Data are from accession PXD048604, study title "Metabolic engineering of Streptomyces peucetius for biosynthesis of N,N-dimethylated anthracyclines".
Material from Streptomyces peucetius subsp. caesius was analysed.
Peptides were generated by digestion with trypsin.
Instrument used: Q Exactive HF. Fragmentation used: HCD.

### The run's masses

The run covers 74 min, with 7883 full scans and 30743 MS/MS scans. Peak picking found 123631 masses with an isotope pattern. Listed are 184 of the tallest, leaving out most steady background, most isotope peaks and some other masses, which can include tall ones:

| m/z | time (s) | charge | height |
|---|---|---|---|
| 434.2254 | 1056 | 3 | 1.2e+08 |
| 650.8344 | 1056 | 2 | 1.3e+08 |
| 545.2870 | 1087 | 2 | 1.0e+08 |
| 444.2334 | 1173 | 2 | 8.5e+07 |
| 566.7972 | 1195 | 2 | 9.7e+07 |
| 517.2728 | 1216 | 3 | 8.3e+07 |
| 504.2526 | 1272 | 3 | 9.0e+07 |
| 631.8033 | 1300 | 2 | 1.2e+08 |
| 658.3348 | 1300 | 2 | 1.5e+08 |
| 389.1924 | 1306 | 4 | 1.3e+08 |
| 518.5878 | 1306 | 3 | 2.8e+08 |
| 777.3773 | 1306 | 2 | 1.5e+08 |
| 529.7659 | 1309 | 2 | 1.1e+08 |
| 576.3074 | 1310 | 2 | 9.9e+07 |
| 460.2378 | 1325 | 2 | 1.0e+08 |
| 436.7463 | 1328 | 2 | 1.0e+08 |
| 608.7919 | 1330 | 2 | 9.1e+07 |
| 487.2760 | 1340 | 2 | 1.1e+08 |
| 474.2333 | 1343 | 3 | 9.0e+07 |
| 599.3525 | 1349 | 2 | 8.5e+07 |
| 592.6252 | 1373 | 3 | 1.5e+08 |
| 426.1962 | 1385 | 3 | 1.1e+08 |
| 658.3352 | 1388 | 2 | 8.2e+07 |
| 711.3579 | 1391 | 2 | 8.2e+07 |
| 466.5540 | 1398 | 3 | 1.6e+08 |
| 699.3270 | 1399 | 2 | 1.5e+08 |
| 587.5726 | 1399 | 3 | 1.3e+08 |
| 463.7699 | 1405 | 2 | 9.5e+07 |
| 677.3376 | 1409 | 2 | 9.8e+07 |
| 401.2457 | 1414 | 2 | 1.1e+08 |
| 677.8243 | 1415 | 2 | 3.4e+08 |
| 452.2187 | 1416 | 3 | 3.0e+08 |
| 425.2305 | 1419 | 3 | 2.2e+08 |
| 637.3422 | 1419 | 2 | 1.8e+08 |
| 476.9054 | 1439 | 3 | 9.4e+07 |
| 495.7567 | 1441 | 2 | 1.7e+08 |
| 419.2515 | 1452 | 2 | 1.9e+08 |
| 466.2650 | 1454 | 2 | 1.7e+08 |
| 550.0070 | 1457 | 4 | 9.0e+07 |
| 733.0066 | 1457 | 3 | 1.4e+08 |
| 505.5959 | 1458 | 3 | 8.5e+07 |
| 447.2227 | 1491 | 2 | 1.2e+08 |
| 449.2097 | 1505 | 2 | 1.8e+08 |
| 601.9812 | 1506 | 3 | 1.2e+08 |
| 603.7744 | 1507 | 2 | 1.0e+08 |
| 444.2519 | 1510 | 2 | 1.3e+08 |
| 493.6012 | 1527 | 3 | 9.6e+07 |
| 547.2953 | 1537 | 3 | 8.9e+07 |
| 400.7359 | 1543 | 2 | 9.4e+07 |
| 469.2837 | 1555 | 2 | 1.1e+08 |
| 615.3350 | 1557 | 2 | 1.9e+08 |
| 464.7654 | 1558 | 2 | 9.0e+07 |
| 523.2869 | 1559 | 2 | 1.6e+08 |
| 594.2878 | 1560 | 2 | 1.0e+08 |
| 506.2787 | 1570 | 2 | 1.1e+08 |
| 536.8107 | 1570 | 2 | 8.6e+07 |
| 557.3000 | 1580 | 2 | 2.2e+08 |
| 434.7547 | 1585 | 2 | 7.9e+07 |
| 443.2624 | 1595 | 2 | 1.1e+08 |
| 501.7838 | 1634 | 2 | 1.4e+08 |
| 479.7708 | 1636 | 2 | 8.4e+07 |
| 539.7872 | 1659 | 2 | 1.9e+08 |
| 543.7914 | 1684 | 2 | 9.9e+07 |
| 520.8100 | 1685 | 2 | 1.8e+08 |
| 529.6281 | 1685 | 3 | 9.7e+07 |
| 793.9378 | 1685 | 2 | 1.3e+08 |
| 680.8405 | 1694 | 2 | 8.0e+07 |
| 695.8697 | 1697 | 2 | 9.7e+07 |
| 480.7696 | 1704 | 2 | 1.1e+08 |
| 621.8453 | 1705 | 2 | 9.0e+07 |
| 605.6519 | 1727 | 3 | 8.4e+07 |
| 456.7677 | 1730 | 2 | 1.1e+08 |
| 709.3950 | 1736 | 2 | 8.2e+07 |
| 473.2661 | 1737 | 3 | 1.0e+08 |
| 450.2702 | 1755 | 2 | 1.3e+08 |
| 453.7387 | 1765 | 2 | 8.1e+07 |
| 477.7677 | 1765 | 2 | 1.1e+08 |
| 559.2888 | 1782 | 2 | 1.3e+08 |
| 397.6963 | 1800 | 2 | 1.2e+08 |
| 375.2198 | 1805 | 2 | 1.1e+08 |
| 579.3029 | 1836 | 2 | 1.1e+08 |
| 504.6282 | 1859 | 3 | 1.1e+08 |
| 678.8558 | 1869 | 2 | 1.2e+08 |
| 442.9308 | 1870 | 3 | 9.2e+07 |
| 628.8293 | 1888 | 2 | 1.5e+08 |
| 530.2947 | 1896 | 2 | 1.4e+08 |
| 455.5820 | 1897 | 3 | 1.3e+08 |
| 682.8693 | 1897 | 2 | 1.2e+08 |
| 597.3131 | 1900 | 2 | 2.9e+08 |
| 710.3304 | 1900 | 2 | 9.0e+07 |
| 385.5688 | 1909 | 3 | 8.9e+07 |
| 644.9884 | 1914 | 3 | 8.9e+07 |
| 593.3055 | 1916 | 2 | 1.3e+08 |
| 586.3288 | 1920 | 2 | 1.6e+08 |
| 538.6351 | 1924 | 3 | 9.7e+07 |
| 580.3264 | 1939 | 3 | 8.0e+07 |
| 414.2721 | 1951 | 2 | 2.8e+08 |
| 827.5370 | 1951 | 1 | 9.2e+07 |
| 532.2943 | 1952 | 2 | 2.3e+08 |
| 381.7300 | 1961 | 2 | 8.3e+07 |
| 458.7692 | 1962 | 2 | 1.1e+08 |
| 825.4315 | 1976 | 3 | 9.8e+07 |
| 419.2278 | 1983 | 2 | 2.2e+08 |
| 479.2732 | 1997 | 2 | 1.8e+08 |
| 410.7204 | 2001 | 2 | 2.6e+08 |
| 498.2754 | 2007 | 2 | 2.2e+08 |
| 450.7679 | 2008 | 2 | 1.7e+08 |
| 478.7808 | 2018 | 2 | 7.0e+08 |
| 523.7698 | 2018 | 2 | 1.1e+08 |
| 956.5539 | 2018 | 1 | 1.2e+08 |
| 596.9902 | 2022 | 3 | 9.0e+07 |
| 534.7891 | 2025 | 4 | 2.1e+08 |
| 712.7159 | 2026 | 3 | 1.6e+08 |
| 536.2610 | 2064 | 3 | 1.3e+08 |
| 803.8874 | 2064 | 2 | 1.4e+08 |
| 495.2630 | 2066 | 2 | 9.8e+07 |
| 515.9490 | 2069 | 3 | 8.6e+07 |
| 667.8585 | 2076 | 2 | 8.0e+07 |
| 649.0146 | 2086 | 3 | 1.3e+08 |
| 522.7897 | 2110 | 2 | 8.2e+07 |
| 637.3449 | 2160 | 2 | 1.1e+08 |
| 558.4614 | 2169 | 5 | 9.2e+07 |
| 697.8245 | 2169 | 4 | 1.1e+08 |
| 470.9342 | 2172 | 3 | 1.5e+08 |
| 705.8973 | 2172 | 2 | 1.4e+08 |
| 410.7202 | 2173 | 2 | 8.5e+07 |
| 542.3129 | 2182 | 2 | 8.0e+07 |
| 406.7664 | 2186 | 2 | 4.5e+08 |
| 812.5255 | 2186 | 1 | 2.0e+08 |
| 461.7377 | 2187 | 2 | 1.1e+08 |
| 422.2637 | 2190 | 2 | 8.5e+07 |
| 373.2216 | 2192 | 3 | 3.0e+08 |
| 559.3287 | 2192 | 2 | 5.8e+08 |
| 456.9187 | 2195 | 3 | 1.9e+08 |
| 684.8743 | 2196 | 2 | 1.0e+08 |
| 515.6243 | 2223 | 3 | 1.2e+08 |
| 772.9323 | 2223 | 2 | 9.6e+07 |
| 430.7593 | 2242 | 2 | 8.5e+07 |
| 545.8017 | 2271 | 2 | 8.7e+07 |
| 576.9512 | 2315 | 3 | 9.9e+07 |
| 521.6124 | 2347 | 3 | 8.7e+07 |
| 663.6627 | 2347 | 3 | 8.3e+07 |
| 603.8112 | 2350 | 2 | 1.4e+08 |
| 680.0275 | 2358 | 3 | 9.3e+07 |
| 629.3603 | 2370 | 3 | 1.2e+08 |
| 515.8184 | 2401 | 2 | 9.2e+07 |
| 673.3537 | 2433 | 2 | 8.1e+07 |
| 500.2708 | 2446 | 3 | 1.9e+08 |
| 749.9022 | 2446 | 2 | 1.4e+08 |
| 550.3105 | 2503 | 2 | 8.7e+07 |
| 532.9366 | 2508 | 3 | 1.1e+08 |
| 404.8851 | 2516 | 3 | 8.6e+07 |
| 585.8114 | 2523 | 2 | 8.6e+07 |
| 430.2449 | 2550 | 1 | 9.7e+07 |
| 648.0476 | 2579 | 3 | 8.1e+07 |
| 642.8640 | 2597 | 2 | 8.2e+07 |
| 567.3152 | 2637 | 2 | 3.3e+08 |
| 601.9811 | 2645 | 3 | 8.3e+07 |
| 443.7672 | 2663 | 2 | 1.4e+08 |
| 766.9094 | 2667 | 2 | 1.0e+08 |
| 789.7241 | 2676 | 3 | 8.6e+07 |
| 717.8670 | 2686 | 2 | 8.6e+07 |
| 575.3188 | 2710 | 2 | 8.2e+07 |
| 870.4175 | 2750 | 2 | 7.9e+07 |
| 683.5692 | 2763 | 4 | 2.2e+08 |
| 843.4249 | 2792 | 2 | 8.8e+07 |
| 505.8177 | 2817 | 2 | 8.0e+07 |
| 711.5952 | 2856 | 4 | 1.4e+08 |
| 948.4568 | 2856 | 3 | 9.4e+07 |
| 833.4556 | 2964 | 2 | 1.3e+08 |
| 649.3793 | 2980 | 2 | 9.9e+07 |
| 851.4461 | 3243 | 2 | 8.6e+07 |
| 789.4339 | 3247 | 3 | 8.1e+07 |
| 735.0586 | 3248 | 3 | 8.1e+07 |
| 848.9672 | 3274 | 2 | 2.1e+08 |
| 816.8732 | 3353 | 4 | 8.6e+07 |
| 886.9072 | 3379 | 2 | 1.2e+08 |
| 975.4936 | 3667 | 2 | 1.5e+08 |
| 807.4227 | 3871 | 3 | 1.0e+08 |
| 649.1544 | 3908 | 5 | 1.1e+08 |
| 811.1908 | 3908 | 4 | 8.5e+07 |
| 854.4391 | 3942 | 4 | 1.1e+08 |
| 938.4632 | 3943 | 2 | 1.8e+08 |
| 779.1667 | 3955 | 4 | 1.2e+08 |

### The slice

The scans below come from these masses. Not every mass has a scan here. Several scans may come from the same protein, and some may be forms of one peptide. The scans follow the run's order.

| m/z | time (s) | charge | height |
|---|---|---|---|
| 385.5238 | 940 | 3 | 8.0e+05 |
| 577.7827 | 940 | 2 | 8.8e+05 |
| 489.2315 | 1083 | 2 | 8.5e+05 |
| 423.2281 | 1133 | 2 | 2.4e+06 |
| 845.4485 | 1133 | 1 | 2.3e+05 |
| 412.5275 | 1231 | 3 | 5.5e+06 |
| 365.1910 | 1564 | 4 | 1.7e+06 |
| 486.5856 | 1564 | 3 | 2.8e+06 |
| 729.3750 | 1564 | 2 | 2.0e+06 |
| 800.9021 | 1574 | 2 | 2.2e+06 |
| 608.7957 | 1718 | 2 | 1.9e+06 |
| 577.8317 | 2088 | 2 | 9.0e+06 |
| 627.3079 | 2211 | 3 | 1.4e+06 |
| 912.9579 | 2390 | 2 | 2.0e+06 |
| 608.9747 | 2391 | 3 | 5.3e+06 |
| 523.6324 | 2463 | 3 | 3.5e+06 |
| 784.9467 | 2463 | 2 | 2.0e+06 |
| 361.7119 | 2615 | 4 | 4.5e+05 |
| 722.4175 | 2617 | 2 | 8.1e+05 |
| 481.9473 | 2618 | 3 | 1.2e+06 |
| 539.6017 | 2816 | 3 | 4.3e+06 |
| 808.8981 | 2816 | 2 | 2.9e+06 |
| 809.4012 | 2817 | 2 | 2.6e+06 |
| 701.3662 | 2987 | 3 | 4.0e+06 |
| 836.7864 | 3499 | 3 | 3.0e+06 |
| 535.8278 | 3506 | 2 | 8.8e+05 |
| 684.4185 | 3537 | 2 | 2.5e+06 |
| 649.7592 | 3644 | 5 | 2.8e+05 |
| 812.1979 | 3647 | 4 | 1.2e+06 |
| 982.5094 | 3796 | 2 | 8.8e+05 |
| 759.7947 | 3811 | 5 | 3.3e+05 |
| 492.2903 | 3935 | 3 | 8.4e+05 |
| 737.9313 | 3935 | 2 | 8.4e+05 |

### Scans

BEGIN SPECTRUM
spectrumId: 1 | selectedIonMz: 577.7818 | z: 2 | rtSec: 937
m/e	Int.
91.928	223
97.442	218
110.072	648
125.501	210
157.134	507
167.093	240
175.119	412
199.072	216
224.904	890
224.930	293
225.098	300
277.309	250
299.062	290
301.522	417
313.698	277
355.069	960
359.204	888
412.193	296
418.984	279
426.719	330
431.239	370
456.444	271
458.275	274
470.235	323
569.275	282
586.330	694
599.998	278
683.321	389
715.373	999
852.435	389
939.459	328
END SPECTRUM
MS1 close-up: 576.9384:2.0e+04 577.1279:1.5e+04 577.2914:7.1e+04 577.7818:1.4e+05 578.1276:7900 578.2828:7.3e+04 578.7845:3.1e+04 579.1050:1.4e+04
Candidate sequences:
- TNSHEQVPSR (confident)
Source protein: M48 family metallopeptidase (OGH68_11715, A0ABY6I8A6)
Ion assignments: 175.119 (y(1)); 359.204 (y(3)); 458.275 (y(4)); 586.330 (y(5)); 715.373 (y(6)); 852.435 (y(7)); 426.719 (y(7) 2+); 939.459 (y(8)); 470.235 (y(8) 2+); 199.072 (b(2)-NH3); 569.275 (precursor-NH3 2+); 225.098 (internal-SH); 110.072 (Imm-H)

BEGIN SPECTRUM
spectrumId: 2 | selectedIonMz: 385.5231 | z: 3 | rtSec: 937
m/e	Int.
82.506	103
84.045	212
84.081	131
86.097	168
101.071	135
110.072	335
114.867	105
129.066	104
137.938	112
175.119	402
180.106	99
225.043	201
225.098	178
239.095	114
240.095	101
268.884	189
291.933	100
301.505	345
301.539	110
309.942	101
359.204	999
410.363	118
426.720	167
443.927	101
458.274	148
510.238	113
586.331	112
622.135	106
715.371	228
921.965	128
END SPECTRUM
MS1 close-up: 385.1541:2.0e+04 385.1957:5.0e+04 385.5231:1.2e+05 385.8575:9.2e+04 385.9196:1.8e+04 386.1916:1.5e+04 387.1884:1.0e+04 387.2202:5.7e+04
The same neutral mass as scan 1, at another charge and at about the same time. Recurring here: that scan's y(1), y(3), y(4), y(5), y(6) and y(7) 2+.
Candidate sequences:
- TNSHEQVPSR (confident)
Source protein: M48 family metallopeptidase (OGH68_11715, A0ABY6I8A6)
Ion assignments: 175.119 (y(1)); 359.204 (y(3)); 180.106 (y(3) 2+); 458.274 (y(4)); 586.331 (y(5)); 715.371 (y(6)); 426.720 (y(7) 2+); 225.098 (internal-SH); 84.045 (Imm-E-H2O); 101.071 (Imm-Q); 110.072 (Imm-H)

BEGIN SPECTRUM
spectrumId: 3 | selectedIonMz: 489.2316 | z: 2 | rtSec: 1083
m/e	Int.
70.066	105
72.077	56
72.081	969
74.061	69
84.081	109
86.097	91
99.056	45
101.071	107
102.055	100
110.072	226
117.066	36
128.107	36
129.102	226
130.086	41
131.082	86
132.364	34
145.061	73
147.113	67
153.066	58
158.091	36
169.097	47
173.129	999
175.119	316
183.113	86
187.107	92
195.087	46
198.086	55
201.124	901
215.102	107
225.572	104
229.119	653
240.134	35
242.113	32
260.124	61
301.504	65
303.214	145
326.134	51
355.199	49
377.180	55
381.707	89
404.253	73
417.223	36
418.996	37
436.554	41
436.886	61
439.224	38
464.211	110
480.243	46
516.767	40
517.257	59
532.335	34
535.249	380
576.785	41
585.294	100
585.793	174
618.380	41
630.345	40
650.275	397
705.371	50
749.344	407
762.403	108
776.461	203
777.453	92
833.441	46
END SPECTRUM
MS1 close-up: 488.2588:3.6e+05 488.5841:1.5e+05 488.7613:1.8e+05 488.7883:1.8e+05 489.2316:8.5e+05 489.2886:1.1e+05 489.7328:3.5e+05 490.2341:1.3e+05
Candidate sequences:
- VEVDASSDR (confident)
Ion assignments: 175.119 (y(1)); 377.180 (y(3)); 464.211 (y(4)); 535.249 (y(5)); 650.275 (y(6)); 749.344 (y(7)); 229.119 (b(2)); 158.091 (y(1)-NH3); 201.124 (a(2)); 187.107 (internal-VD-CO); 215.102 (internal-VD); 72.081 (Imm-V); 102.055 (Imm-E)

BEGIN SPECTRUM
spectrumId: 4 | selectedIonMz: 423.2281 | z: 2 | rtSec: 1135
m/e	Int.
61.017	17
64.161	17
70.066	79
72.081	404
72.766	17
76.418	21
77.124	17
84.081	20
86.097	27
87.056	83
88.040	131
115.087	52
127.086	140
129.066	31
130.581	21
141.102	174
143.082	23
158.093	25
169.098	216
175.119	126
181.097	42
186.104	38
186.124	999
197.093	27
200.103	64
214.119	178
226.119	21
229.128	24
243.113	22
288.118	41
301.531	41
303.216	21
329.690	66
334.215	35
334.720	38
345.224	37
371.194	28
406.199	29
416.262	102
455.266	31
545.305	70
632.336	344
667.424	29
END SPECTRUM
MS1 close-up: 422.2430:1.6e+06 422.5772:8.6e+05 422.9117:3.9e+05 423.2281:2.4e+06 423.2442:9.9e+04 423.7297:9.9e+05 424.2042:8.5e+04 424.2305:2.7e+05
Candidate sequences:
- NVSEAVAR (confident)
Ion assignments: 175.119 (y(1)); 345.224 (y(3)); 416.262 (y(4)); 545.305 (y(5)); 632.336 (y(6)); 214.119 (b(2)); 158.093 (y(1)-NH3); 229.128 (y(2)-NH3); 197.093 (b(2)-NH3); 87.056 (a(1)); 186.124 (a(2)); 288.118 (internal-SEA); 371.194 (internal-EAVA); 72.081 (Imm-V)

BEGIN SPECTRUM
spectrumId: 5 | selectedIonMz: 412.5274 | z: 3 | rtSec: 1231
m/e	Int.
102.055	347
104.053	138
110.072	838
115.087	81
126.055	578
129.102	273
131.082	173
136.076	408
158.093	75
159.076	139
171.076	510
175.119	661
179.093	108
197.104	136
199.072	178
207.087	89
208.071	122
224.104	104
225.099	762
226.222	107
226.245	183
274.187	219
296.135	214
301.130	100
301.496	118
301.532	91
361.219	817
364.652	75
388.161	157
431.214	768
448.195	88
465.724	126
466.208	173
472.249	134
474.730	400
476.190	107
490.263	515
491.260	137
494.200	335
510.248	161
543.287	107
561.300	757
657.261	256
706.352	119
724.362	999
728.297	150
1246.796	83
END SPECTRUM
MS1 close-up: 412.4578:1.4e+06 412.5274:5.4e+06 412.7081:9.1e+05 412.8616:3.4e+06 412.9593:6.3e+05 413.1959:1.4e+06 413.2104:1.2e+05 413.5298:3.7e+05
Candidate sequences: unknown

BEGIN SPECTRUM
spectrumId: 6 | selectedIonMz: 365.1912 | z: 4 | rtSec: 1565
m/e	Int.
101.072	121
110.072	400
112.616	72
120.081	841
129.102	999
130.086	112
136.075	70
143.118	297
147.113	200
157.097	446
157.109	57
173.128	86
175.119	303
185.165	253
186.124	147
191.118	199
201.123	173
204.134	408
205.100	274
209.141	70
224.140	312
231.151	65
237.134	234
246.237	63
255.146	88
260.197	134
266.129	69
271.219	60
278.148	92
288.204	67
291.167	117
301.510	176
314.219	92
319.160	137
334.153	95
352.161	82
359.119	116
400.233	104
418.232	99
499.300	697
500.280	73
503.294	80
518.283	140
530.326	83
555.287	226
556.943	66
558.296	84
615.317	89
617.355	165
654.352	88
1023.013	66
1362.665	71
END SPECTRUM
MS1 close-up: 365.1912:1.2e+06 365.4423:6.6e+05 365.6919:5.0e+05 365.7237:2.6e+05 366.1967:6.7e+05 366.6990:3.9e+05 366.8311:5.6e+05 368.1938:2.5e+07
Candidate sequences:
- AFKDENVVHVDGK (confident)
Source protein: Ribosome-binding ATPase YchF (ychF, A0ABY6IBD2)
Ion assignments: 147.113 (y(1)); 204.134 (y(2)); 319.160 (y(3)); 418.232 (y(4)); 555.287 (y(5)); 278.148 (y(5) 2+); 654.352 (y(6)); 129.102 (y(1)-H2O); 130.086 (y(1)-NH3); 186.124 (y(2)-H2O); 191.118 (a(2)); 352.161 (internal-HVD); 359.119 (internal-DEN); 110.072 (Imm-H); 120.081 (Imm-F)

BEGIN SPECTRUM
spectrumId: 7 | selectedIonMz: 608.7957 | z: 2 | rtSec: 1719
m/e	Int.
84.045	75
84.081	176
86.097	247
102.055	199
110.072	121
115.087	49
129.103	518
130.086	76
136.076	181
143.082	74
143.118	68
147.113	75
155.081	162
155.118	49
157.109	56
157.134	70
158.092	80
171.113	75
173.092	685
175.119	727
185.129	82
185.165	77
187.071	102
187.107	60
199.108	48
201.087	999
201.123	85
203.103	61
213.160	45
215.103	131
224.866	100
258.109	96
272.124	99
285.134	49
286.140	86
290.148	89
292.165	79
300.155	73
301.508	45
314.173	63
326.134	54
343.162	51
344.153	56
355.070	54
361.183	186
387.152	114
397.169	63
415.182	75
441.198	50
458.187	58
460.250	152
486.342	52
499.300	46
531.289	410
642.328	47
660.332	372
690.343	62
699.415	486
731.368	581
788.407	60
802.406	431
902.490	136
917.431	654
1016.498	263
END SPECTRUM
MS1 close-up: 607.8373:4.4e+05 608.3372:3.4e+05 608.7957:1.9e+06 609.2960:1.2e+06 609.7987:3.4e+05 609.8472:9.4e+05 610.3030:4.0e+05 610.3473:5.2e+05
Candidate sequences:
- AEVDAAEAVADR (confident)
Ion assignments: 175.119 (y(1)); 290.148 (y(2)); 361.183 (y(3)); 460.250 (y(4)); 531.289 (y(5)); 660.332 (y(6)); 731.368 (y(7)); 802.406 (y(8)); 917.431 (y(9)); 1016.498 (y(10)); 201.087 (b(2)); 300.155 (b(3)); 415.182 (b(4)); 157.109 (y(1)-H2O); 158.092 (y(1)-NH3); 344.153 (y(3)-NH3); 397.169 (b(4)-H2O); 173.092 (a(2)); 115.087 (internal-AA-CO); 143.082 (internal-AA); 143.118 (internal-AV-CO); 171.113 (internal-AV); 187.071 (internal-DA); 187.107 (internal-VD-CO); 215.103 (internal-VD); 258.109 (internal-DAA); 272.124 (internal-AAE); 286.140 (internal-VDA); 343.162 (internal-AAEA); 387.152 (internal-DAAE); 84.045 (Imm-E-H2O); 102.055 (Imm-E)

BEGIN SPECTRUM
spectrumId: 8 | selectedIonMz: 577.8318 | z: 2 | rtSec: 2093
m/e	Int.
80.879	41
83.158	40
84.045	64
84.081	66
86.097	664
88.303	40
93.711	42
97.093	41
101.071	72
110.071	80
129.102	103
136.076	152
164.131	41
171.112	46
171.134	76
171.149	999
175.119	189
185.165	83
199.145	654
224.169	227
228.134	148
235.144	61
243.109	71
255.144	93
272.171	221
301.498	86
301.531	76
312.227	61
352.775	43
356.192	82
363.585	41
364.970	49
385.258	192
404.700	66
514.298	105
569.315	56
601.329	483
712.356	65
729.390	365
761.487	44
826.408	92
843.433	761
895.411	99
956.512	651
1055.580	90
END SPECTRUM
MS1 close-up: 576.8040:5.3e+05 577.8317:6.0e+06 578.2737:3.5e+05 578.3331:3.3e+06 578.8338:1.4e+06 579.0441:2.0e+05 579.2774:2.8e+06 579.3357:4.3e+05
Candidate sequences:
- VVINQSELPR (confident)
Source protein: Acyl carrier protein (OGH68_27405, A0ABY6IF62)
Ion assignments: 175.119 (y(1)); 272.171 (y(2)); 385.258 (y(3)); 514.298 (y(4)); 601.329 (y(5)); 729.390 (y(6)); 843.433 (y(7)); 956.512 (y(8)); 1055.580 (y(9)); 199.145 (b(2)); 312.227 (b(3)); 255.144 (y(2)-NH3); 712.356 (y(6)-NH3); 356.192 (y(6)-H2O 2+); 826.408 (y(7)-NH3); 171.149 (a(2)); 569.315 (precursor-NH3 2+); 228.134 (internal-IN); 243.109 (internal-NQ); 84.045 (Imm-E-H2O); 86.097 (Imm-L/I); 101.071 (Imm-Q)

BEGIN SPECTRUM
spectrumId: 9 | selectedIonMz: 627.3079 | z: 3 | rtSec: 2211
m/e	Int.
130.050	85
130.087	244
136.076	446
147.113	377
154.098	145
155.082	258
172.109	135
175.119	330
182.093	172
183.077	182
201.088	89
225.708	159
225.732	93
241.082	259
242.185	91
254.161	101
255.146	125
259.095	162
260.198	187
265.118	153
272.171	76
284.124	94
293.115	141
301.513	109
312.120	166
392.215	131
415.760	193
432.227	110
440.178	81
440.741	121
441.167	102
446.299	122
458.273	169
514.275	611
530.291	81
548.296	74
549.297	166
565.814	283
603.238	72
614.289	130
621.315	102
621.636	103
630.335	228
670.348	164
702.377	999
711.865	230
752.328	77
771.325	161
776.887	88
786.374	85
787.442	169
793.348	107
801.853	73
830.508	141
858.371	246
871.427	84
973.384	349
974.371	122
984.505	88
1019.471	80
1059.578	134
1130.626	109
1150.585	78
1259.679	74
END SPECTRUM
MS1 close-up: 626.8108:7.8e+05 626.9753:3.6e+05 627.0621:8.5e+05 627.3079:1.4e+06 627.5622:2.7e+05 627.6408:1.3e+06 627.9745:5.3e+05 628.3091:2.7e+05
Candidate sequences:
- QAEEYEAGGDLRDSVLK (confident)
Source protein: M48 family metallopeptidase (OGH68_11715, A0ABY6I8A6)
Ion assignments: 147.113 (y(1)); 260.198 (y(2)); 446.299 (y(4)); 830.508 (y(7)); 415.760 (y(7) 2+); 1059.578 (y(10)); 530.291 (y(10) 2+); 1130.626 (y(11)); 565.814 (y(11) 2+); 1259.679 (y(12)); 630.335 (y(12) 2+); 711.865 (y(13) 2+); 130.087 (y(1)-NH3); 242.185 (y(2)-H2O); 182.093 (b(2)-H2O); 183.077 (b(2)-NH3); 312.120 (b(3)-NH3); 440.178 (b(4)-H2O); 441.167 (b(4)-NH3); 603.238 (b(5)-H2O); 752.328 (b(14)-H2O 2+); 801.853 (b(15)-H2O 2+); 172.109 (a(2)); 621.636 (precursor-NH3 3+); 136.076 (Imm-Y)

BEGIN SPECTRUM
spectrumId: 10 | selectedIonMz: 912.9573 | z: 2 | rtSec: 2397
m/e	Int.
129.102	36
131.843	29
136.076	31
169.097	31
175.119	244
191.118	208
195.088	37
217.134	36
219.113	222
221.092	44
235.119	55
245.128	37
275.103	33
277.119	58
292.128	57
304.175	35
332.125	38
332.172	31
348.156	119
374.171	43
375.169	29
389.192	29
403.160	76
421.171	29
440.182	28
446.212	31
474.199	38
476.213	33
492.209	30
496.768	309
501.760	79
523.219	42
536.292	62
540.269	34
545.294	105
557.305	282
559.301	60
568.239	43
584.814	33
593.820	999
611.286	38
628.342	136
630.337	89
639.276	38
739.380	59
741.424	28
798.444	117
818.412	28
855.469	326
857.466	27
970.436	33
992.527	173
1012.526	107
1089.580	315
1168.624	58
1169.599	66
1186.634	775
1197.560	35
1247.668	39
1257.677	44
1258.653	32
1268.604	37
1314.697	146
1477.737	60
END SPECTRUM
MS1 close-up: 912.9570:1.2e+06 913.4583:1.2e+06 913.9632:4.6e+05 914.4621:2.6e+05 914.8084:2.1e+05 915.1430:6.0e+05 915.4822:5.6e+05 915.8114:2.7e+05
Candidate sequences:
- AFEYGAPPHGGIAPGIDR (confident)
Ion assignments: 175.119 (y(1)); 557.305 (y(5)); 628.342 (y(6)); 741.424 (y(7)); 798.444 (y(8)); 855.469 (y(9)); 992.527 (y(10)); 496.768 (y(10) 2+); 1089.580 (y(11)); 545.294 (y(11) 2+); 1186.634 (y(12)); 593.820 (y(12) 2+); 1257.677 (y(13)); 1314.697 (y(14)); 739.380 (y(15) 2+); 219.113 (b(2)); 348.156 (b(3)); 568.239 (b(5)); 639.276 (b(6)); 970.436 (b(9)); 1197.560 (b(12)); 1268.604 (b(13)); 536.292 (y(11)-H2O 2+); 1168.624 (y(12)-H2O); 1169.599 (y(12)-NH3); 584.814 (y(12)-H2O 2+); 191.118 (a(2)); 611.286 (a(6)); 169.097 (internal-AP); 195.088 (internal-HG); 221.092 (internal-YG); 235.119 (internal-PH); 277.119 (internal-FE); 292.128 (internal-YGA); 332.172 (internal-PPH); 389.192 (internal-PPHG); 421.171 (internal-EYGA); 440.182 (internal-FEY); 446.212 (internal-PPHGG); 559.301 (internal-PPHGGI); 136.076 (Imm-Y)

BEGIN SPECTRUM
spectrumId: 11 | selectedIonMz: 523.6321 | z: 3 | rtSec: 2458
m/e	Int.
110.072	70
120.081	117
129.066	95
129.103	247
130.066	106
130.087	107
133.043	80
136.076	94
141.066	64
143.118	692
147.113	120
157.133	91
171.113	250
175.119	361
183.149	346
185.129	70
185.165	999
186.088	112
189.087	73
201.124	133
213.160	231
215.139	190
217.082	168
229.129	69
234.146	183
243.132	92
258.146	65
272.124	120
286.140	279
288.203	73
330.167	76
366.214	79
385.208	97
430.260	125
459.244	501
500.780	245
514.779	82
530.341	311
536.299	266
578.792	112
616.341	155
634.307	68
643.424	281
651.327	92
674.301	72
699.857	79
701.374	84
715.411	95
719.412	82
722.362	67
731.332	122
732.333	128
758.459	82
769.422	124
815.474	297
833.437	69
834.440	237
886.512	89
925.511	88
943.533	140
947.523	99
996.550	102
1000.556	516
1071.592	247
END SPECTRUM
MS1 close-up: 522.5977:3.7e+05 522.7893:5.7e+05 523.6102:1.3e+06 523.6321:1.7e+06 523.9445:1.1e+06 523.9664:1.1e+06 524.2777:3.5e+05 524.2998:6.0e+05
Candidate sequences:
- LVGDIAGGAGDLGGKLR (confident)
Source protein: M48 family metallopeptidase (OGH68_11715, A0ABY6I8A6)
Ion assignments: 175.119 (y(1)); 288.203 (y(2)); 530.341 (y(5)); 643.424 (y(6)); 758.459 (y(7)); 815.474 (y(8)); 886.512 (y(9)); 943.533 (y(10)); 1000.556 (y(11)); 500.780 (y(11) 2+); 1071.592 (y(12)); 536.299 (y(12) 2+); 213.160 (b(2)); 385.208 (b(4)); 185.165 (a(2)); 186.088 (internal-AGG); 272.124 (internal-VGD); 286.140 (internal-GDI)

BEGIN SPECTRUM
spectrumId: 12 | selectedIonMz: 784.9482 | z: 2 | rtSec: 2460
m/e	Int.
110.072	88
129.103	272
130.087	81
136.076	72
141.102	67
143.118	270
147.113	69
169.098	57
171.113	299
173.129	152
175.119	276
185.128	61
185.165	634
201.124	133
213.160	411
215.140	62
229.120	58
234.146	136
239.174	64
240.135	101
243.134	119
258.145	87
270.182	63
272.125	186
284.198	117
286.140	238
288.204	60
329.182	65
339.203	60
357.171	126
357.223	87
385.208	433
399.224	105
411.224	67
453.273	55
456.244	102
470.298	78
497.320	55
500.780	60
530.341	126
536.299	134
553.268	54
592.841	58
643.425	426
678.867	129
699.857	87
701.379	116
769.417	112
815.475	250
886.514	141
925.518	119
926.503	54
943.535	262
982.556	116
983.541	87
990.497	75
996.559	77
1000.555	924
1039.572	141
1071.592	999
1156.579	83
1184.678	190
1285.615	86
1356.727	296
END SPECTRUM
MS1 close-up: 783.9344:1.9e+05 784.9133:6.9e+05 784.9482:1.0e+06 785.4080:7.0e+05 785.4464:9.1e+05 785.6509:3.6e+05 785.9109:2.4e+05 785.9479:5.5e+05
The same neutral mass as scan 11, at another charge and at about the same time. Recurring here: that scan's y(6), y(8), y(9), y(10), y(11), y(11) 2+, y(12) and y(12) 2+.
Candidate sequences:
- LVGDIAGGAGDLGGKLR (probable)
Source protein: M48 family metallopeptidase (OGH68_11715, A0ABY6I8A6)
Ion assignments: 175.119 (y(1)); 288.204 (y(2)); 530.341 (y(5)); 643.425 (y(6)); 815.475 (y(8)); 886.514 (y(9)); 943.535 (y(10)); 1000.555 (y(11)); 500.780 (y(11) 2+); 1071.592 (y(12)); 536.299 (y(12) 2+); 1184.678 (y(13)); 592.841 (y(13) 2+); 1356.727 (y(15)); 678.867 (y(15) 2+); 213.160 (b(2)); 270.182 (b(3)); 385.208 (b(4)); 925.518 (y(10)-H2O); 926.503 (y(10)-NH3); 185.165 (a(2)); 143.118 (internal-LG-CO); 171.113 (internal-LG); 185.128 (internal-IA); 272.125 (internal-VGD)
Probably co-isolated: LDGDKGPLAPLC(cam)GVR (2+, m/z 784.42): 229.120 (b(2)); 286.140 (b(3)); 701.379 (y(6)); 982.556 (y(9)); 1039.572 (y(10))

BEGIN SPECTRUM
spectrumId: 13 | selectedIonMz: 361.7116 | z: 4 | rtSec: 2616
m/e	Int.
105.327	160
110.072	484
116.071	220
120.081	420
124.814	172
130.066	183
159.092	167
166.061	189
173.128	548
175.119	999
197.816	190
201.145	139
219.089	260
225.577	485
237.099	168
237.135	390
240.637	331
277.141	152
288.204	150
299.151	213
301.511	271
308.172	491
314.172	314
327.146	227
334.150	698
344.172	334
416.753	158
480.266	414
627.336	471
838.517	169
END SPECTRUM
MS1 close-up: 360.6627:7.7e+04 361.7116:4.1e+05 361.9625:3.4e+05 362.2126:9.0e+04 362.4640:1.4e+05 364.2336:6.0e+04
Candidate sequences:
- VHAPLVSLFHRPA (probable)
Ion assignments: 480.266 (y(4)); 240.637 (y(4) 2+); 627.336 (y(5)); 314.172 (y(5) 2+); 237.135 (b(2)); 308.172 (b(3)); 110.072 (Imm-H); 120.081 (Imm-F)

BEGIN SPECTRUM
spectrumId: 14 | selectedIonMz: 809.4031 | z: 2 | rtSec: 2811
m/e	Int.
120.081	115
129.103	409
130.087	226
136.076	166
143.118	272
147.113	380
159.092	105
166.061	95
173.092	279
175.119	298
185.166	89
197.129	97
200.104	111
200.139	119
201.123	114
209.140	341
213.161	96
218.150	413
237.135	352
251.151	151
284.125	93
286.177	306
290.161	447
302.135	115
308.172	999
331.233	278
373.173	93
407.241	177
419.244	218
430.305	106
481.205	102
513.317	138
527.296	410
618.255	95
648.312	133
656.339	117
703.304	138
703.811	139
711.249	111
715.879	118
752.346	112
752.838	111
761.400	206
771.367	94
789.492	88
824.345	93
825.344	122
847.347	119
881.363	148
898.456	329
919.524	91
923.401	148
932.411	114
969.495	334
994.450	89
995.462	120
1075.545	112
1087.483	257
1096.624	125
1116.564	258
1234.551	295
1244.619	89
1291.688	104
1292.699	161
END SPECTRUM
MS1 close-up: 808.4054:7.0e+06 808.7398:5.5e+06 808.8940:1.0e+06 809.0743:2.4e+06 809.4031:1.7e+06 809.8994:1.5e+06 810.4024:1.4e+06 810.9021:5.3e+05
Candidate sequences:
- VSDAQFAHLNDMLR picked at isotope +1 (confident)
Source protein: M48 family metallopeptidase (OGH68_11715, A0ABY6I8A6)
Ion assignments: 175.119 (y(1)); 419.244 (y(3)); 648.312 (y(5)); 761.400 (y(6)); 898.456 (y(7)); 1116.564 (y(9)); 1244.619 (y(10)); 302.135 (b(3)); 373.173 (b(4)); 284.125 (b(3)-H2O); 120.081 (Imm-F)

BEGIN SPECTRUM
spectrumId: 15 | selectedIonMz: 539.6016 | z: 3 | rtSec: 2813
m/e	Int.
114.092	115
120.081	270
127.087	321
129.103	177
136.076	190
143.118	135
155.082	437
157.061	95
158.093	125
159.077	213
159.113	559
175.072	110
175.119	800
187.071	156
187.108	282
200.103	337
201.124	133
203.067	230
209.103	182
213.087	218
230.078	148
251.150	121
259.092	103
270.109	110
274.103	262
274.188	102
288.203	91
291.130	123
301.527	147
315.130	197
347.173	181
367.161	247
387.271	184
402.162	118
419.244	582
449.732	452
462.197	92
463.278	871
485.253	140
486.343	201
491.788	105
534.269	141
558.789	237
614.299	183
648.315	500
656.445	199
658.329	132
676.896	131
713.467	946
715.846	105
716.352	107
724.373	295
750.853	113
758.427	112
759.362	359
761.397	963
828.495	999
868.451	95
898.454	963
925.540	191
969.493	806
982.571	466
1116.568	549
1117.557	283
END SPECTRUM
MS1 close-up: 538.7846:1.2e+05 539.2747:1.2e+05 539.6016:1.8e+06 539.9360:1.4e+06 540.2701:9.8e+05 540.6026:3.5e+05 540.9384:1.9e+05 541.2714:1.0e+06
Candidate sequences:
- VSDAQFAHLNDMLR (confident)
Source protein: M48 family metallopeptidase (OGH68_11715, A0ABY6I8A6)
Ion assignments: 175.119 (y(1)); 288.203 (y(2)); 419.244 (y(3)); 534.269 (y(4)); 648.315 (y(5)); 761.397 (y(6)); 898.454 (y(7)); 449.732 (y(7) 2+); 485.253 (y(8) 2+); 1116.568 (y(9)); 558.789 (y(9) 2+); 658.329 (y(11) 2+); 715.846 (y(12) 2+); 759.362 (y(13) 2+); 187.108 (b(2)); 969.493 (b(9)); 158.093 (y(1)-NH3); 614.299 (y(10)-NH3 2+); 750.853 (y(13)-NH3 2+); 159.113 (a(2)); 159.077 (internal-DA-CO); 175.072 (internal-SD-CO); 187.071 (internal-DA); 200.103 (internal-AQ); 203.067 (internal-SD); 209.103 (internal-AH); 230.078 (internal-ND); 251.150 (internal-HL); 274.103 (internal-SDA); 315.130 (internal-DAQ); 347.173 (internal-AQF); 402.162 (internal-SDAQ); 462.197 (internal-DAQF); 120.081 (Imm-F); 716.352 (y(12) 2+ isotope)

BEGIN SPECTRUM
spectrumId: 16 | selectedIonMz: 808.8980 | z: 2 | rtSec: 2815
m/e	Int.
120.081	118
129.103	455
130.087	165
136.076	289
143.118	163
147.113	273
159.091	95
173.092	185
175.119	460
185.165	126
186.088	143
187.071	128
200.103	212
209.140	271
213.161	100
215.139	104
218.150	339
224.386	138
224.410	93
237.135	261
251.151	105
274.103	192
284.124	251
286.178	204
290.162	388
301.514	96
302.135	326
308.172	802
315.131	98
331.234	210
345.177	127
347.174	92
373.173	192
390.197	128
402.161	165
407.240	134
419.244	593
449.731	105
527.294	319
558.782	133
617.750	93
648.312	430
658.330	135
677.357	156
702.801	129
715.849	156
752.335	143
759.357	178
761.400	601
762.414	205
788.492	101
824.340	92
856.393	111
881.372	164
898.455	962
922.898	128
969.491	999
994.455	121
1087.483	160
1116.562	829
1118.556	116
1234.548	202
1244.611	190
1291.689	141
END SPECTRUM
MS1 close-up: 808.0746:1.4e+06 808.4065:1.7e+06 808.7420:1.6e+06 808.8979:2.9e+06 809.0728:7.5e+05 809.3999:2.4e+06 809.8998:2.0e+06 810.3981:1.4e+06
The same neutral mass as scan 15, at another charge and at about the same time. Shared peaks include that scan's y(6), y(7), y(7) 2+, y(9), y(9) 2+, y(11) 2+, y(12) 2+ and y(13) 2+.
Candidate sequences:
- VSDAQFAHLNDMLR (confident)
Source protein: M48 family metallopeptidase (OGH68_11715, A0ABY6I8A6)
Ion assignments: 175.119 (y(1)); 419.244 (y(3)); 648.312 (y(5)); 761.400 (y(6)); 898.455 (y(7)); 449.731 (y(7) 2+); 1116.562 (y(9)); 558.782 (y(9) 2+); 1244.611 (y(10)); 658.330 (y(11) 2+); 715.849 (y(12) 2+); 759.357 (y(13) 2+); 302.135 (b(3)); 373.173 (b(4)); 856.393 (b(8)); 969.491 (b(9)); 284.124 (b(3)-H2O); 345.177 (a(4)); 187.071 (internal-DA); 200.103 (internal-AQ); 251.151 (internal-HL); 274.103 (internal-SDA); 315.131 (internal-DAQ); 347.174 (internal-AQF); 402.161 (internal-SDAQ); 120.081 (Imm-F)
Probably co-isolated: AVHVEDDDLHGTDVMGTSLVLAK (3+, m/z 808.07): 147.113 (y(1)); 218.150 (y(2)); 308.172 (b(3)); 331.234 (y(3)); 407.240 (b(4)); 788.492 (y(8)); 1291.689 (y(13))

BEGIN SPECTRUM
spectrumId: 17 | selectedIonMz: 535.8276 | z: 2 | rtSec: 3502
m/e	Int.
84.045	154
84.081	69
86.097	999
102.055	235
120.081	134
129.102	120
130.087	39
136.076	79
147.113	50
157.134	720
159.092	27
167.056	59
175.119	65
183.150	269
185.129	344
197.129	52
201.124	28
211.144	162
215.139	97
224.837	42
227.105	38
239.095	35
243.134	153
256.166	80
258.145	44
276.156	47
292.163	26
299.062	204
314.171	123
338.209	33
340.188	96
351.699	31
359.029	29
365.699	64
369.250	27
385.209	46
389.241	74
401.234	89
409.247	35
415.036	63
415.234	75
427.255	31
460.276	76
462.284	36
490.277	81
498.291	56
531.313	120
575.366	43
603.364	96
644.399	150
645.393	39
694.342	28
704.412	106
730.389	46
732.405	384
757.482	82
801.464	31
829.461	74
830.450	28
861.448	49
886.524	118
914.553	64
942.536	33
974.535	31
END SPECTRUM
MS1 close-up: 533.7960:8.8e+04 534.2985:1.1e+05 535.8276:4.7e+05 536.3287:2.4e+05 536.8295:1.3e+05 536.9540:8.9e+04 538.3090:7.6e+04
Candidate sequences:
- AIEILAALEK (confident)
Source protein: Acyl carrier protein (OGH68_27405, A0ABY6IF62)
Ion assignments: 147.113 (y(1)); 276.156 (y(2)); 389.241 (y(3)); 460.276 (y(4)); 531.313 (y(5)); 644.399 (y(6)); 757.482 (y(7)); 886.524 (y(8)); 185.129 (b(2)); 314.171 (b(3)); 427.255 (b(4)); 129.102 (y(1)-H2O); 130.087 (y(1)-NH3); 258.145 (y(2)-H2O); 409.247 (b(4)-H2O); 157.134 (a(2)); 215.139 (internal-IE-CO); 243.134 (internal-IE); 256.166 (internal-LAA); 369.250 (internal-ILAA); 385.209 (internal-AALE); 84.045 (Imm-E-H2O); 84.081 (Imm-K-NH3); 86.097 (Imm-L/I); 102.055 (Imm-E)

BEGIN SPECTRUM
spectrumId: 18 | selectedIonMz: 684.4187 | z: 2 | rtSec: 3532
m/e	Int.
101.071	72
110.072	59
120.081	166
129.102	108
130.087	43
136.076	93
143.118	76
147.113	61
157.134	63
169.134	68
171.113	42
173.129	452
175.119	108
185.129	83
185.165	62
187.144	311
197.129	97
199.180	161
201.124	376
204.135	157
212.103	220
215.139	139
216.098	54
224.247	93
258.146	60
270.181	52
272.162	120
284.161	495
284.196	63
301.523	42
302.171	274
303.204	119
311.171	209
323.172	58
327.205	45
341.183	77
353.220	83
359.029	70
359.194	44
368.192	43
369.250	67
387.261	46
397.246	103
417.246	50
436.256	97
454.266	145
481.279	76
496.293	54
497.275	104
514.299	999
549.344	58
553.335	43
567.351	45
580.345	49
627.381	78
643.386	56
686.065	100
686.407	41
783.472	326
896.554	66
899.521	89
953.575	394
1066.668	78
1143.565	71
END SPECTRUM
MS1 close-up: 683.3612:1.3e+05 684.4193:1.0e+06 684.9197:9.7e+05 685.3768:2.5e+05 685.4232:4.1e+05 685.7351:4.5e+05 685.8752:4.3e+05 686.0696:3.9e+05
Candidate sequences:
- SLTIGIVGLPNVGK (confident)
Source protein: Ribosome-binding ATPase YchF (ychF, A0ABY6IBD2)
Ion assignments: 147.113 (y(1)); 204.135 (y(2)); 303.204 (y(3)); 417.246 (y(4)); 514.299 (y(5)); 627.381 (y(6)); 783.472 (y(8)); 896.554 (y(9)); 953.575 (y(10)); 1066.668 (y(11)); 201.124 (b(2)); 302.171 (b(3)); 129.102 (y(1)-H2O); 130.087 (y(1)-NH3); 497.275 (y(5)-NH3); 284.161 (b(3)-H2O); 397.246 (b(4)-H2O); 454.266 (b(5)-H2O); 567.351 (b(6)-H2O); 173.129 (a(2)); 143.118 (internal-IG-CO); 171.113 (internal-IG); 187.144 (internal-LT-CO); 197.129 (internal-LT-H2O); 212.103 (internal-PN); 215.139 (internal-LT); 270.181 (internal-GIV); 272.162 (internal-TIG); 284.196 (internal-IGI); 311.171 (internal-PNV); 327.205 (internal-GIVG); 368.192 (internal-PNVG)

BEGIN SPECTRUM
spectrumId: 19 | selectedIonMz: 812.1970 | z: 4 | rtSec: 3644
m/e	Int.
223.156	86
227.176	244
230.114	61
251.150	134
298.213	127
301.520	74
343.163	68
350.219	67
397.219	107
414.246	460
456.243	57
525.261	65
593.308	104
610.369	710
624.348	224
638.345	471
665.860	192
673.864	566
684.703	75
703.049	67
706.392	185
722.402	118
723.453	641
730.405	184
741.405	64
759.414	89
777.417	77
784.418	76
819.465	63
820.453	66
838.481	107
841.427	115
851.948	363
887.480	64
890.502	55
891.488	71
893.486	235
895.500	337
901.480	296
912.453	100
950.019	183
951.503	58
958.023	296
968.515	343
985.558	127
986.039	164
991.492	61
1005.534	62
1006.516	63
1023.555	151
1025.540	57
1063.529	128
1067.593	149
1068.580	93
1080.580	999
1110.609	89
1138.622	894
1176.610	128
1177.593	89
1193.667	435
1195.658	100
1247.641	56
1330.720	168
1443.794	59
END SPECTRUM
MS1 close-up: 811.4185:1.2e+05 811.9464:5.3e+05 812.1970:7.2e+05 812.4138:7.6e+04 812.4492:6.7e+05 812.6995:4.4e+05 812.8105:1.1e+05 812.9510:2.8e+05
Candidate sequences:
- LLAVNDRADVAHAIGADVLHLGQGDLPVPAAR picked at isotope +1 (confident)
Ion assignments: 414.246 (y(4)); 610.369 (y(6)); 723.453 (y(7)); 838.481 (y(8)); 895.500 (y(9)); 1023.555 (y(10)); 1080.580 (y(11)); 1193.667 (y(12)); 1330.720 (y(13)); 665.860 (y(13) 2+); 1443.794 (y(14)); 722.402 (y(14) 2+); 893.486 (y(18) 2+); 950.019 (y(19) 2+); 985.558 (y(20) 2+); 703.049 (y(21) 3+); 227.176 (b(2)); 298.213 (b(3)); 968.515 (b(9)); 1067.593 (b(10)); 1138.622 (b(11)); 638.345 (b(12) 2+); 673.864 (b(13) 2+); 730.405 (b(14) 2+); 851.948 (b(17) 2+); 901.480 (b(18) 2+); 958.023 (b(19) 2+); 684.703 (b(20) 3+); 741.405 (b(22) 3+); 397.219 (y(4)-NH3); 1005.534 (y(10)-H2O); 951.503 (b(9)-NH3); 223.156 (internal-LH-CO); 251.150 (internal-LH); 343.163 (internal-GADV); 350.219 (internal-VLH)

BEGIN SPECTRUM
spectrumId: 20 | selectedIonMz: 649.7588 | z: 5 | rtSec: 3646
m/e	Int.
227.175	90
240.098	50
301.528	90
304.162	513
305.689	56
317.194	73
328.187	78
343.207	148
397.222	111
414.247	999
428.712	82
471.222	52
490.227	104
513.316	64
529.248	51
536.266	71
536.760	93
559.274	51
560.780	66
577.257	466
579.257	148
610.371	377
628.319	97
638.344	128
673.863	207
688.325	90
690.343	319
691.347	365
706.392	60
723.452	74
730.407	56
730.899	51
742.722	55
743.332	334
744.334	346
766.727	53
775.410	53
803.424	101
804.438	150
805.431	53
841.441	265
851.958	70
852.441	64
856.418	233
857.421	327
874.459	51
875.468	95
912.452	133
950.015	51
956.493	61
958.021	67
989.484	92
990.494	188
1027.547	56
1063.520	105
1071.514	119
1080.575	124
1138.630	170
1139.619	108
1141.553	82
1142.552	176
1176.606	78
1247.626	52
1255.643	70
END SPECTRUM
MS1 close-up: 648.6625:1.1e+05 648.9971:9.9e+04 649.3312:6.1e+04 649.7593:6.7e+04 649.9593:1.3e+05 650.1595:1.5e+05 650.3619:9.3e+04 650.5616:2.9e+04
Candidate sequences:
- LLAVNDRADVAHAIGADVLHLGQGDLPVPAAR (probable)
Ion assignments: 317.194 (y(3)); 414.247 (y(4)); 513.316 (y(5)); 610.371 (y(6)); 305.689 (y(6) 2+); 723.452 (y(7)); 1080.575 (y(11)); 950.015 (y(19) 2+); 227.175 (b(2)); 1138.630 (b(11)); 638.344 (b(12) 2+); 673.863 (b(13) 2+); 730.407 (b(14) 2+); 851.958 (b(17) 2+); 958.021 (b(19) 2+); 841.441 (b(25) 3+); 397.222 (y(4)-NH3); 328.187 (internal-DVL)
Probably co-isolated: ARGEDVDLVDALLSADER (3+, m/z 648.66): 304.162 (y(2)); 490.227 (y(4)); 577.257 (y(5)); 690.343 (y(6)); 743.332 (b(7)); 803.424 (y(7)); 856.418 (b(8)); 874.459 (y(8)); 1141.553 (b(11))

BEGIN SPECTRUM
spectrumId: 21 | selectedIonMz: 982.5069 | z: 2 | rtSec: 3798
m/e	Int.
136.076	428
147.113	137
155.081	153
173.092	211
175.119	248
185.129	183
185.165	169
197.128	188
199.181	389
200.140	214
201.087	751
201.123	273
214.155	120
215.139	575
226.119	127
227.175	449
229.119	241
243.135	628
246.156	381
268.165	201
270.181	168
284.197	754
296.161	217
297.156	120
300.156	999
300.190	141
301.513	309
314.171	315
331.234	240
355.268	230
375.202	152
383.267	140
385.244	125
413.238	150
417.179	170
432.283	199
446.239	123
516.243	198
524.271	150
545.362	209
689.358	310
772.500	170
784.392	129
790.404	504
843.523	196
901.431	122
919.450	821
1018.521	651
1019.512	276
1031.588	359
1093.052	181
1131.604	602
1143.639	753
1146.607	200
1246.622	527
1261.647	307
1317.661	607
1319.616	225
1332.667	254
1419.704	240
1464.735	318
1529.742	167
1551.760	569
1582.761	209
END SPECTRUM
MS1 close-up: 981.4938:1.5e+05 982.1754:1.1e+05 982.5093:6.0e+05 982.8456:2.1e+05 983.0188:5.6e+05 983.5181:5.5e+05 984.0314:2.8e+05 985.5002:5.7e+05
Candidate sequences:
- AEVISFADLVETGSVAEAR (confident)
Source protein: Ribosome-binding ATPase YchF (ychF, A0ABY6IBD2)
Ion assignments: 175.119 (y(1)); 246.156 (y(2)); 375.202 (y(3)); 446.239 (y(4)); 689.358 (y(7)); 790.404 (y(8)); 919.450 (y(9)); 1018.521 (y(10)); 1131.604 (y(11)); 1246.622 (y(12)); 1317.661 (y(13)); 1464.735 (y(14)); 1551.760 (y(15)); 201.087 (b(2)); 300.156 (b(3)); 413.238 (b(4)); 1332.667 (b(13)); 1419.704 (b(14)); 901.431 (y(9)-H2O); 173.092 (a(2)); 385.244 (a(4)); 201.123 (internal-IS); 229.119 (internal-EV); 300.190 (internal-VIS)

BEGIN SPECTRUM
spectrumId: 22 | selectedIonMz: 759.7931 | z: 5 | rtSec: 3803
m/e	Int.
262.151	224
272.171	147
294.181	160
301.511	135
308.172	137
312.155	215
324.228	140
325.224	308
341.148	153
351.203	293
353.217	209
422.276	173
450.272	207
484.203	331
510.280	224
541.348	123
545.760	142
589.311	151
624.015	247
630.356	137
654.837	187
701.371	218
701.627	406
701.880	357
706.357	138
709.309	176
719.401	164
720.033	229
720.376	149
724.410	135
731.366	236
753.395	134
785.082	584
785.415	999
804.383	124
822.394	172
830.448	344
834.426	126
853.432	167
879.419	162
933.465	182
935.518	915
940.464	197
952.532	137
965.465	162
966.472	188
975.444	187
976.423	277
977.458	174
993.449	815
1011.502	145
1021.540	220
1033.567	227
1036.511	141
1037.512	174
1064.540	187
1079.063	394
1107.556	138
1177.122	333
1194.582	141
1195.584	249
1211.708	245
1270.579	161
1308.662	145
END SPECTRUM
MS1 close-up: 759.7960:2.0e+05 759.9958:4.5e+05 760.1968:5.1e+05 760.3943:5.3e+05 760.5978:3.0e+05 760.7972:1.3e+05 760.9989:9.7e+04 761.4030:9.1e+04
Candidate sequences:
- EGQAHWLGNPPVGVPVDGDPLHALRETVETLHTPR (probable)
Ion assignments: 272.171 (y(2)); 510.280 (y(4)); 724.410 (y(6)); 952.532 (y(8)); 830.448 (y(14) 2+); 935.518 (y(16) 2+); 624.015 (y(16) 3+); 1021.540 (y(18) 2+); 1079.063 (y(19) 2+); 1177.122 (y(21) 2+); 785.082 (y(21) 3+); 709.309 (b(6)); 822.394 (b(7)); 879.419 (b(8)); 993.449 (b(9)); 545.760 (b(10) 2+); 753.395 (y(13)-NH3 2+); 804.383 (b(7)-H2O); 975.444 (b(9)-H2O); 976.423 (b(9)-NH3); 965.465 (a(9)); 294.181 (internal-PPV); 312.155 (internal-PVD); 351.203 (internal-PPVG); 353.217 (internal-PVGV); 450.272 (internal-PPVGV); 484.203 (internal-PVDGD); 785.415 (y(21) 3+ isotope); 966.472 (a(9) isotope)

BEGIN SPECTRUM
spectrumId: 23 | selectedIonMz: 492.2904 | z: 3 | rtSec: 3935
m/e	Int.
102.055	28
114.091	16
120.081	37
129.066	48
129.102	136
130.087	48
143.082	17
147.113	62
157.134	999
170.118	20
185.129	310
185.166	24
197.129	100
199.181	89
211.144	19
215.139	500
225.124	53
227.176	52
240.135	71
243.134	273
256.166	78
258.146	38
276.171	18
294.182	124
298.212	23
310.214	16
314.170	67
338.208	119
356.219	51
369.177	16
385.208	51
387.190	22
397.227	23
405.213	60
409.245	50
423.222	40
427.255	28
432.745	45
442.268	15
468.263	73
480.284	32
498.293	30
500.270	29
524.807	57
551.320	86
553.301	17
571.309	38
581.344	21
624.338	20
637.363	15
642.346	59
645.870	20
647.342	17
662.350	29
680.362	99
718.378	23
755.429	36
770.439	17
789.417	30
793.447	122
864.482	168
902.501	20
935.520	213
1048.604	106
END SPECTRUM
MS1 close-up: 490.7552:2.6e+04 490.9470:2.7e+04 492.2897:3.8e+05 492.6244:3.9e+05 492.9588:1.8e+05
Relative to scan 17, the neutral mass is about 404.21 Da heavier. Recurring here: that scan's b(2), b(3), b(4) and y(1). Moved by the same mass: scan 17's y(2) to 680.362 (y(5) here), y(3) to 793.447 (y(6) here), y(4) to 864.482 (y(7) here), y(5) to 935.520 (y(8) here), y(6) to 1048.604 (y(9) here).
Candidate sequences:
- AIEILAALEKEFK (confident)
Source protein: Acyl carrier protein (OGH68_27405, A0ABY6IF62)
Ion assignments: 147.113 (y(1)); 294.182 (y(2)); 423.222 (y(3)); 551.320 (y(4)); 680.362 (y(5)); 793.447 (y(6)); 397.227 (y(6) 2+); 864.482 (y(7)); 432.745 (y(7) 2+); 935.520 (y(8)); 468.263 (y(8) 2+); 1048.604 (y(9)); 524.807 (y(9) 2+); 581.344 (y(10) 2+); 645.870 (y(11) 2+); 185.129 (b(2)); 314.170 (b(3)); 427.255 (b(4)); 129.102 (y(1)-H2O); 130.087 (y(1)-NH3); 276.171 (y(2)-H2O); 405.213 (y(3)-H2O); 662.350 (y(5)-H2O); 637.363 (y(11)-NH3 2+); 409.245 (b(4)-H2O); 157.134 (a(2)); 143.082 (internal-AA); 199.181 (internal-IL-CO); 215.139 (internal-IE-CO); 225.124 (internal-IE-H2O); 227.176 (internal-IL); 240.135 (internal-EK-H2O); 243.134 (internal-IE); 256.166 (internal-LAA); 258.146 (internal-EK); 298.212 (internal-ILA); 338.208 (internal-IEI-H2O); 356.219 (internal-IEI); 369.177 (internal-EKE-H2O); 385.208 (internal-AALE); 387.190 (internal-EKE); 442.268 (internal-ALEK); 500.270 (internal-LEKE); 102.055 (Imm-E); 120.081 (Imm-F)

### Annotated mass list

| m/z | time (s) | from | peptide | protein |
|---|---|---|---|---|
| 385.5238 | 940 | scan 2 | TNSHEQVPSR | M48 family metallopeptidase (A0ABY6I8A6) |
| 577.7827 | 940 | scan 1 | TNSHEQVPSR | M48 family metallopeptidase (A0ABY6I8A6) |
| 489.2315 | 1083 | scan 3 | VEVDASSDR | - |
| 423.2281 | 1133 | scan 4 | NVSEAVAR | - |
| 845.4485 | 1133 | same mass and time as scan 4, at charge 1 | NVSEAVAR | - |
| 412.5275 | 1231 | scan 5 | unassigned | - |
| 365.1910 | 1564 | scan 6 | AFKDENVVHVDGK | ychF |
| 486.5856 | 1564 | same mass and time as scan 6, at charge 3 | AFKDENVVHVDGK | ychF |
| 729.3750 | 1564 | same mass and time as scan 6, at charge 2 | AFKDENVVHVDGK | ychF |
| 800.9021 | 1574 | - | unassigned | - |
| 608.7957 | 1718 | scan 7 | AEVDAAEAVADR | - |
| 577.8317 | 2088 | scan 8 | VVINQSELPR | Acyl carrier protein (A0ABY6IF62) |
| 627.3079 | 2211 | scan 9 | QAEEYEAGGDLRDSVLK | M48 family metallopeptidase (A0ABY6I8A6) |
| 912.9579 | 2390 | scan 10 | AFEYGAPPHGGIAPGIDR | - |
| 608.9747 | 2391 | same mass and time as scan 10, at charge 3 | AFEYGAPPHGGIAPGIDR | - |
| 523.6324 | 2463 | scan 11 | LVGDIAGGAGDLGGKLR | M48 family metallopeptidase (A0ABY6I8A6) |
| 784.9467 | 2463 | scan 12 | LVGDIAGGAGDLGGKLR | M48 family metallopeptidase (A0ABY6I8A6) |
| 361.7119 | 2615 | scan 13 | VHAPLVSLFHRPA | - |
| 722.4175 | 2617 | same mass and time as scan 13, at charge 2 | VHAPLVSLFHRPA | - |
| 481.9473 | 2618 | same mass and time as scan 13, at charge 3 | VHAPLVSLFHRPA | - |
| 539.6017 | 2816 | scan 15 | VSDAQFAHLNDMLR | M48 family metallopeptidase (A0ABY6I8A6) |
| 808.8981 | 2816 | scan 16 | VSDAQFAHLNDMLR | M48 family metallopeptidase (A0ABY6I8A6) |
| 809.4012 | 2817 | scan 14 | VSDAQFAHLNDMLR picked at isotope +1 | M48 family metallopeptidase (A0ABY6I8A6) |
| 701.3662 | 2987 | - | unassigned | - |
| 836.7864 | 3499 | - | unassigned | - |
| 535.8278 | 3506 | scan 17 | AIEILAALEK | Acyl carrier protein (A0ABY6IF62) |
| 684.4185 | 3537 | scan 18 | SLTIGIVGLPNVGK | ychF |
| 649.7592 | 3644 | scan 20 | LLAVNDRADVAHAIGADVLHLGQGDLPVPAAR | - |
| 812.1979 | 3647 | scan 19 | LLAVNDRADVAHAIGADVLHLGQGDLPVPAAR picked at isotope +1 | - |
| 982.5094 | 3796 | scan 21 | AEVISFADLVETGSVAEAR | ychF |
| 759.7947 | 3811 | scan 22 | EGQAHWLGNPPVGVPVDGDPLHALRETVETLHTPR | - |
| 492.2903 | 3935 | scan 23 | AIEILAALEKEFK | Acyl carrier protein (A0ABY6IF62) |
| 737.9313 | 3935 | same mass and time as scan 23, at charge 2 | AIEILAALEKEFK | Acyl carrier protein (A0ABY6IF62) |

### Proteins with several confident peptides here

- Scans 1, 2, 9, 11, 12, 14, 15 and 16: 4 peptides of M48 family metallopeptidase (OGH68_11715, A0ABY6I8A6). These scans cover residues 2-11, 69-82, 229-245 and 317-333 of its 366 residues.
- Scans 6, 18 and 21: 3 peptides of Ribosome-binding ATPase YchF (ychF, A0ABY6IBD2). These scans cover residues 2-15, 106-118 and 318-336 of its 362 residues.
- Scans 8, 17 and 23: 3 peptides of Acyl carrier protein (OGH68_27405, A0ABY6IF62). These scans cover residues 45-67 of its 84 residues.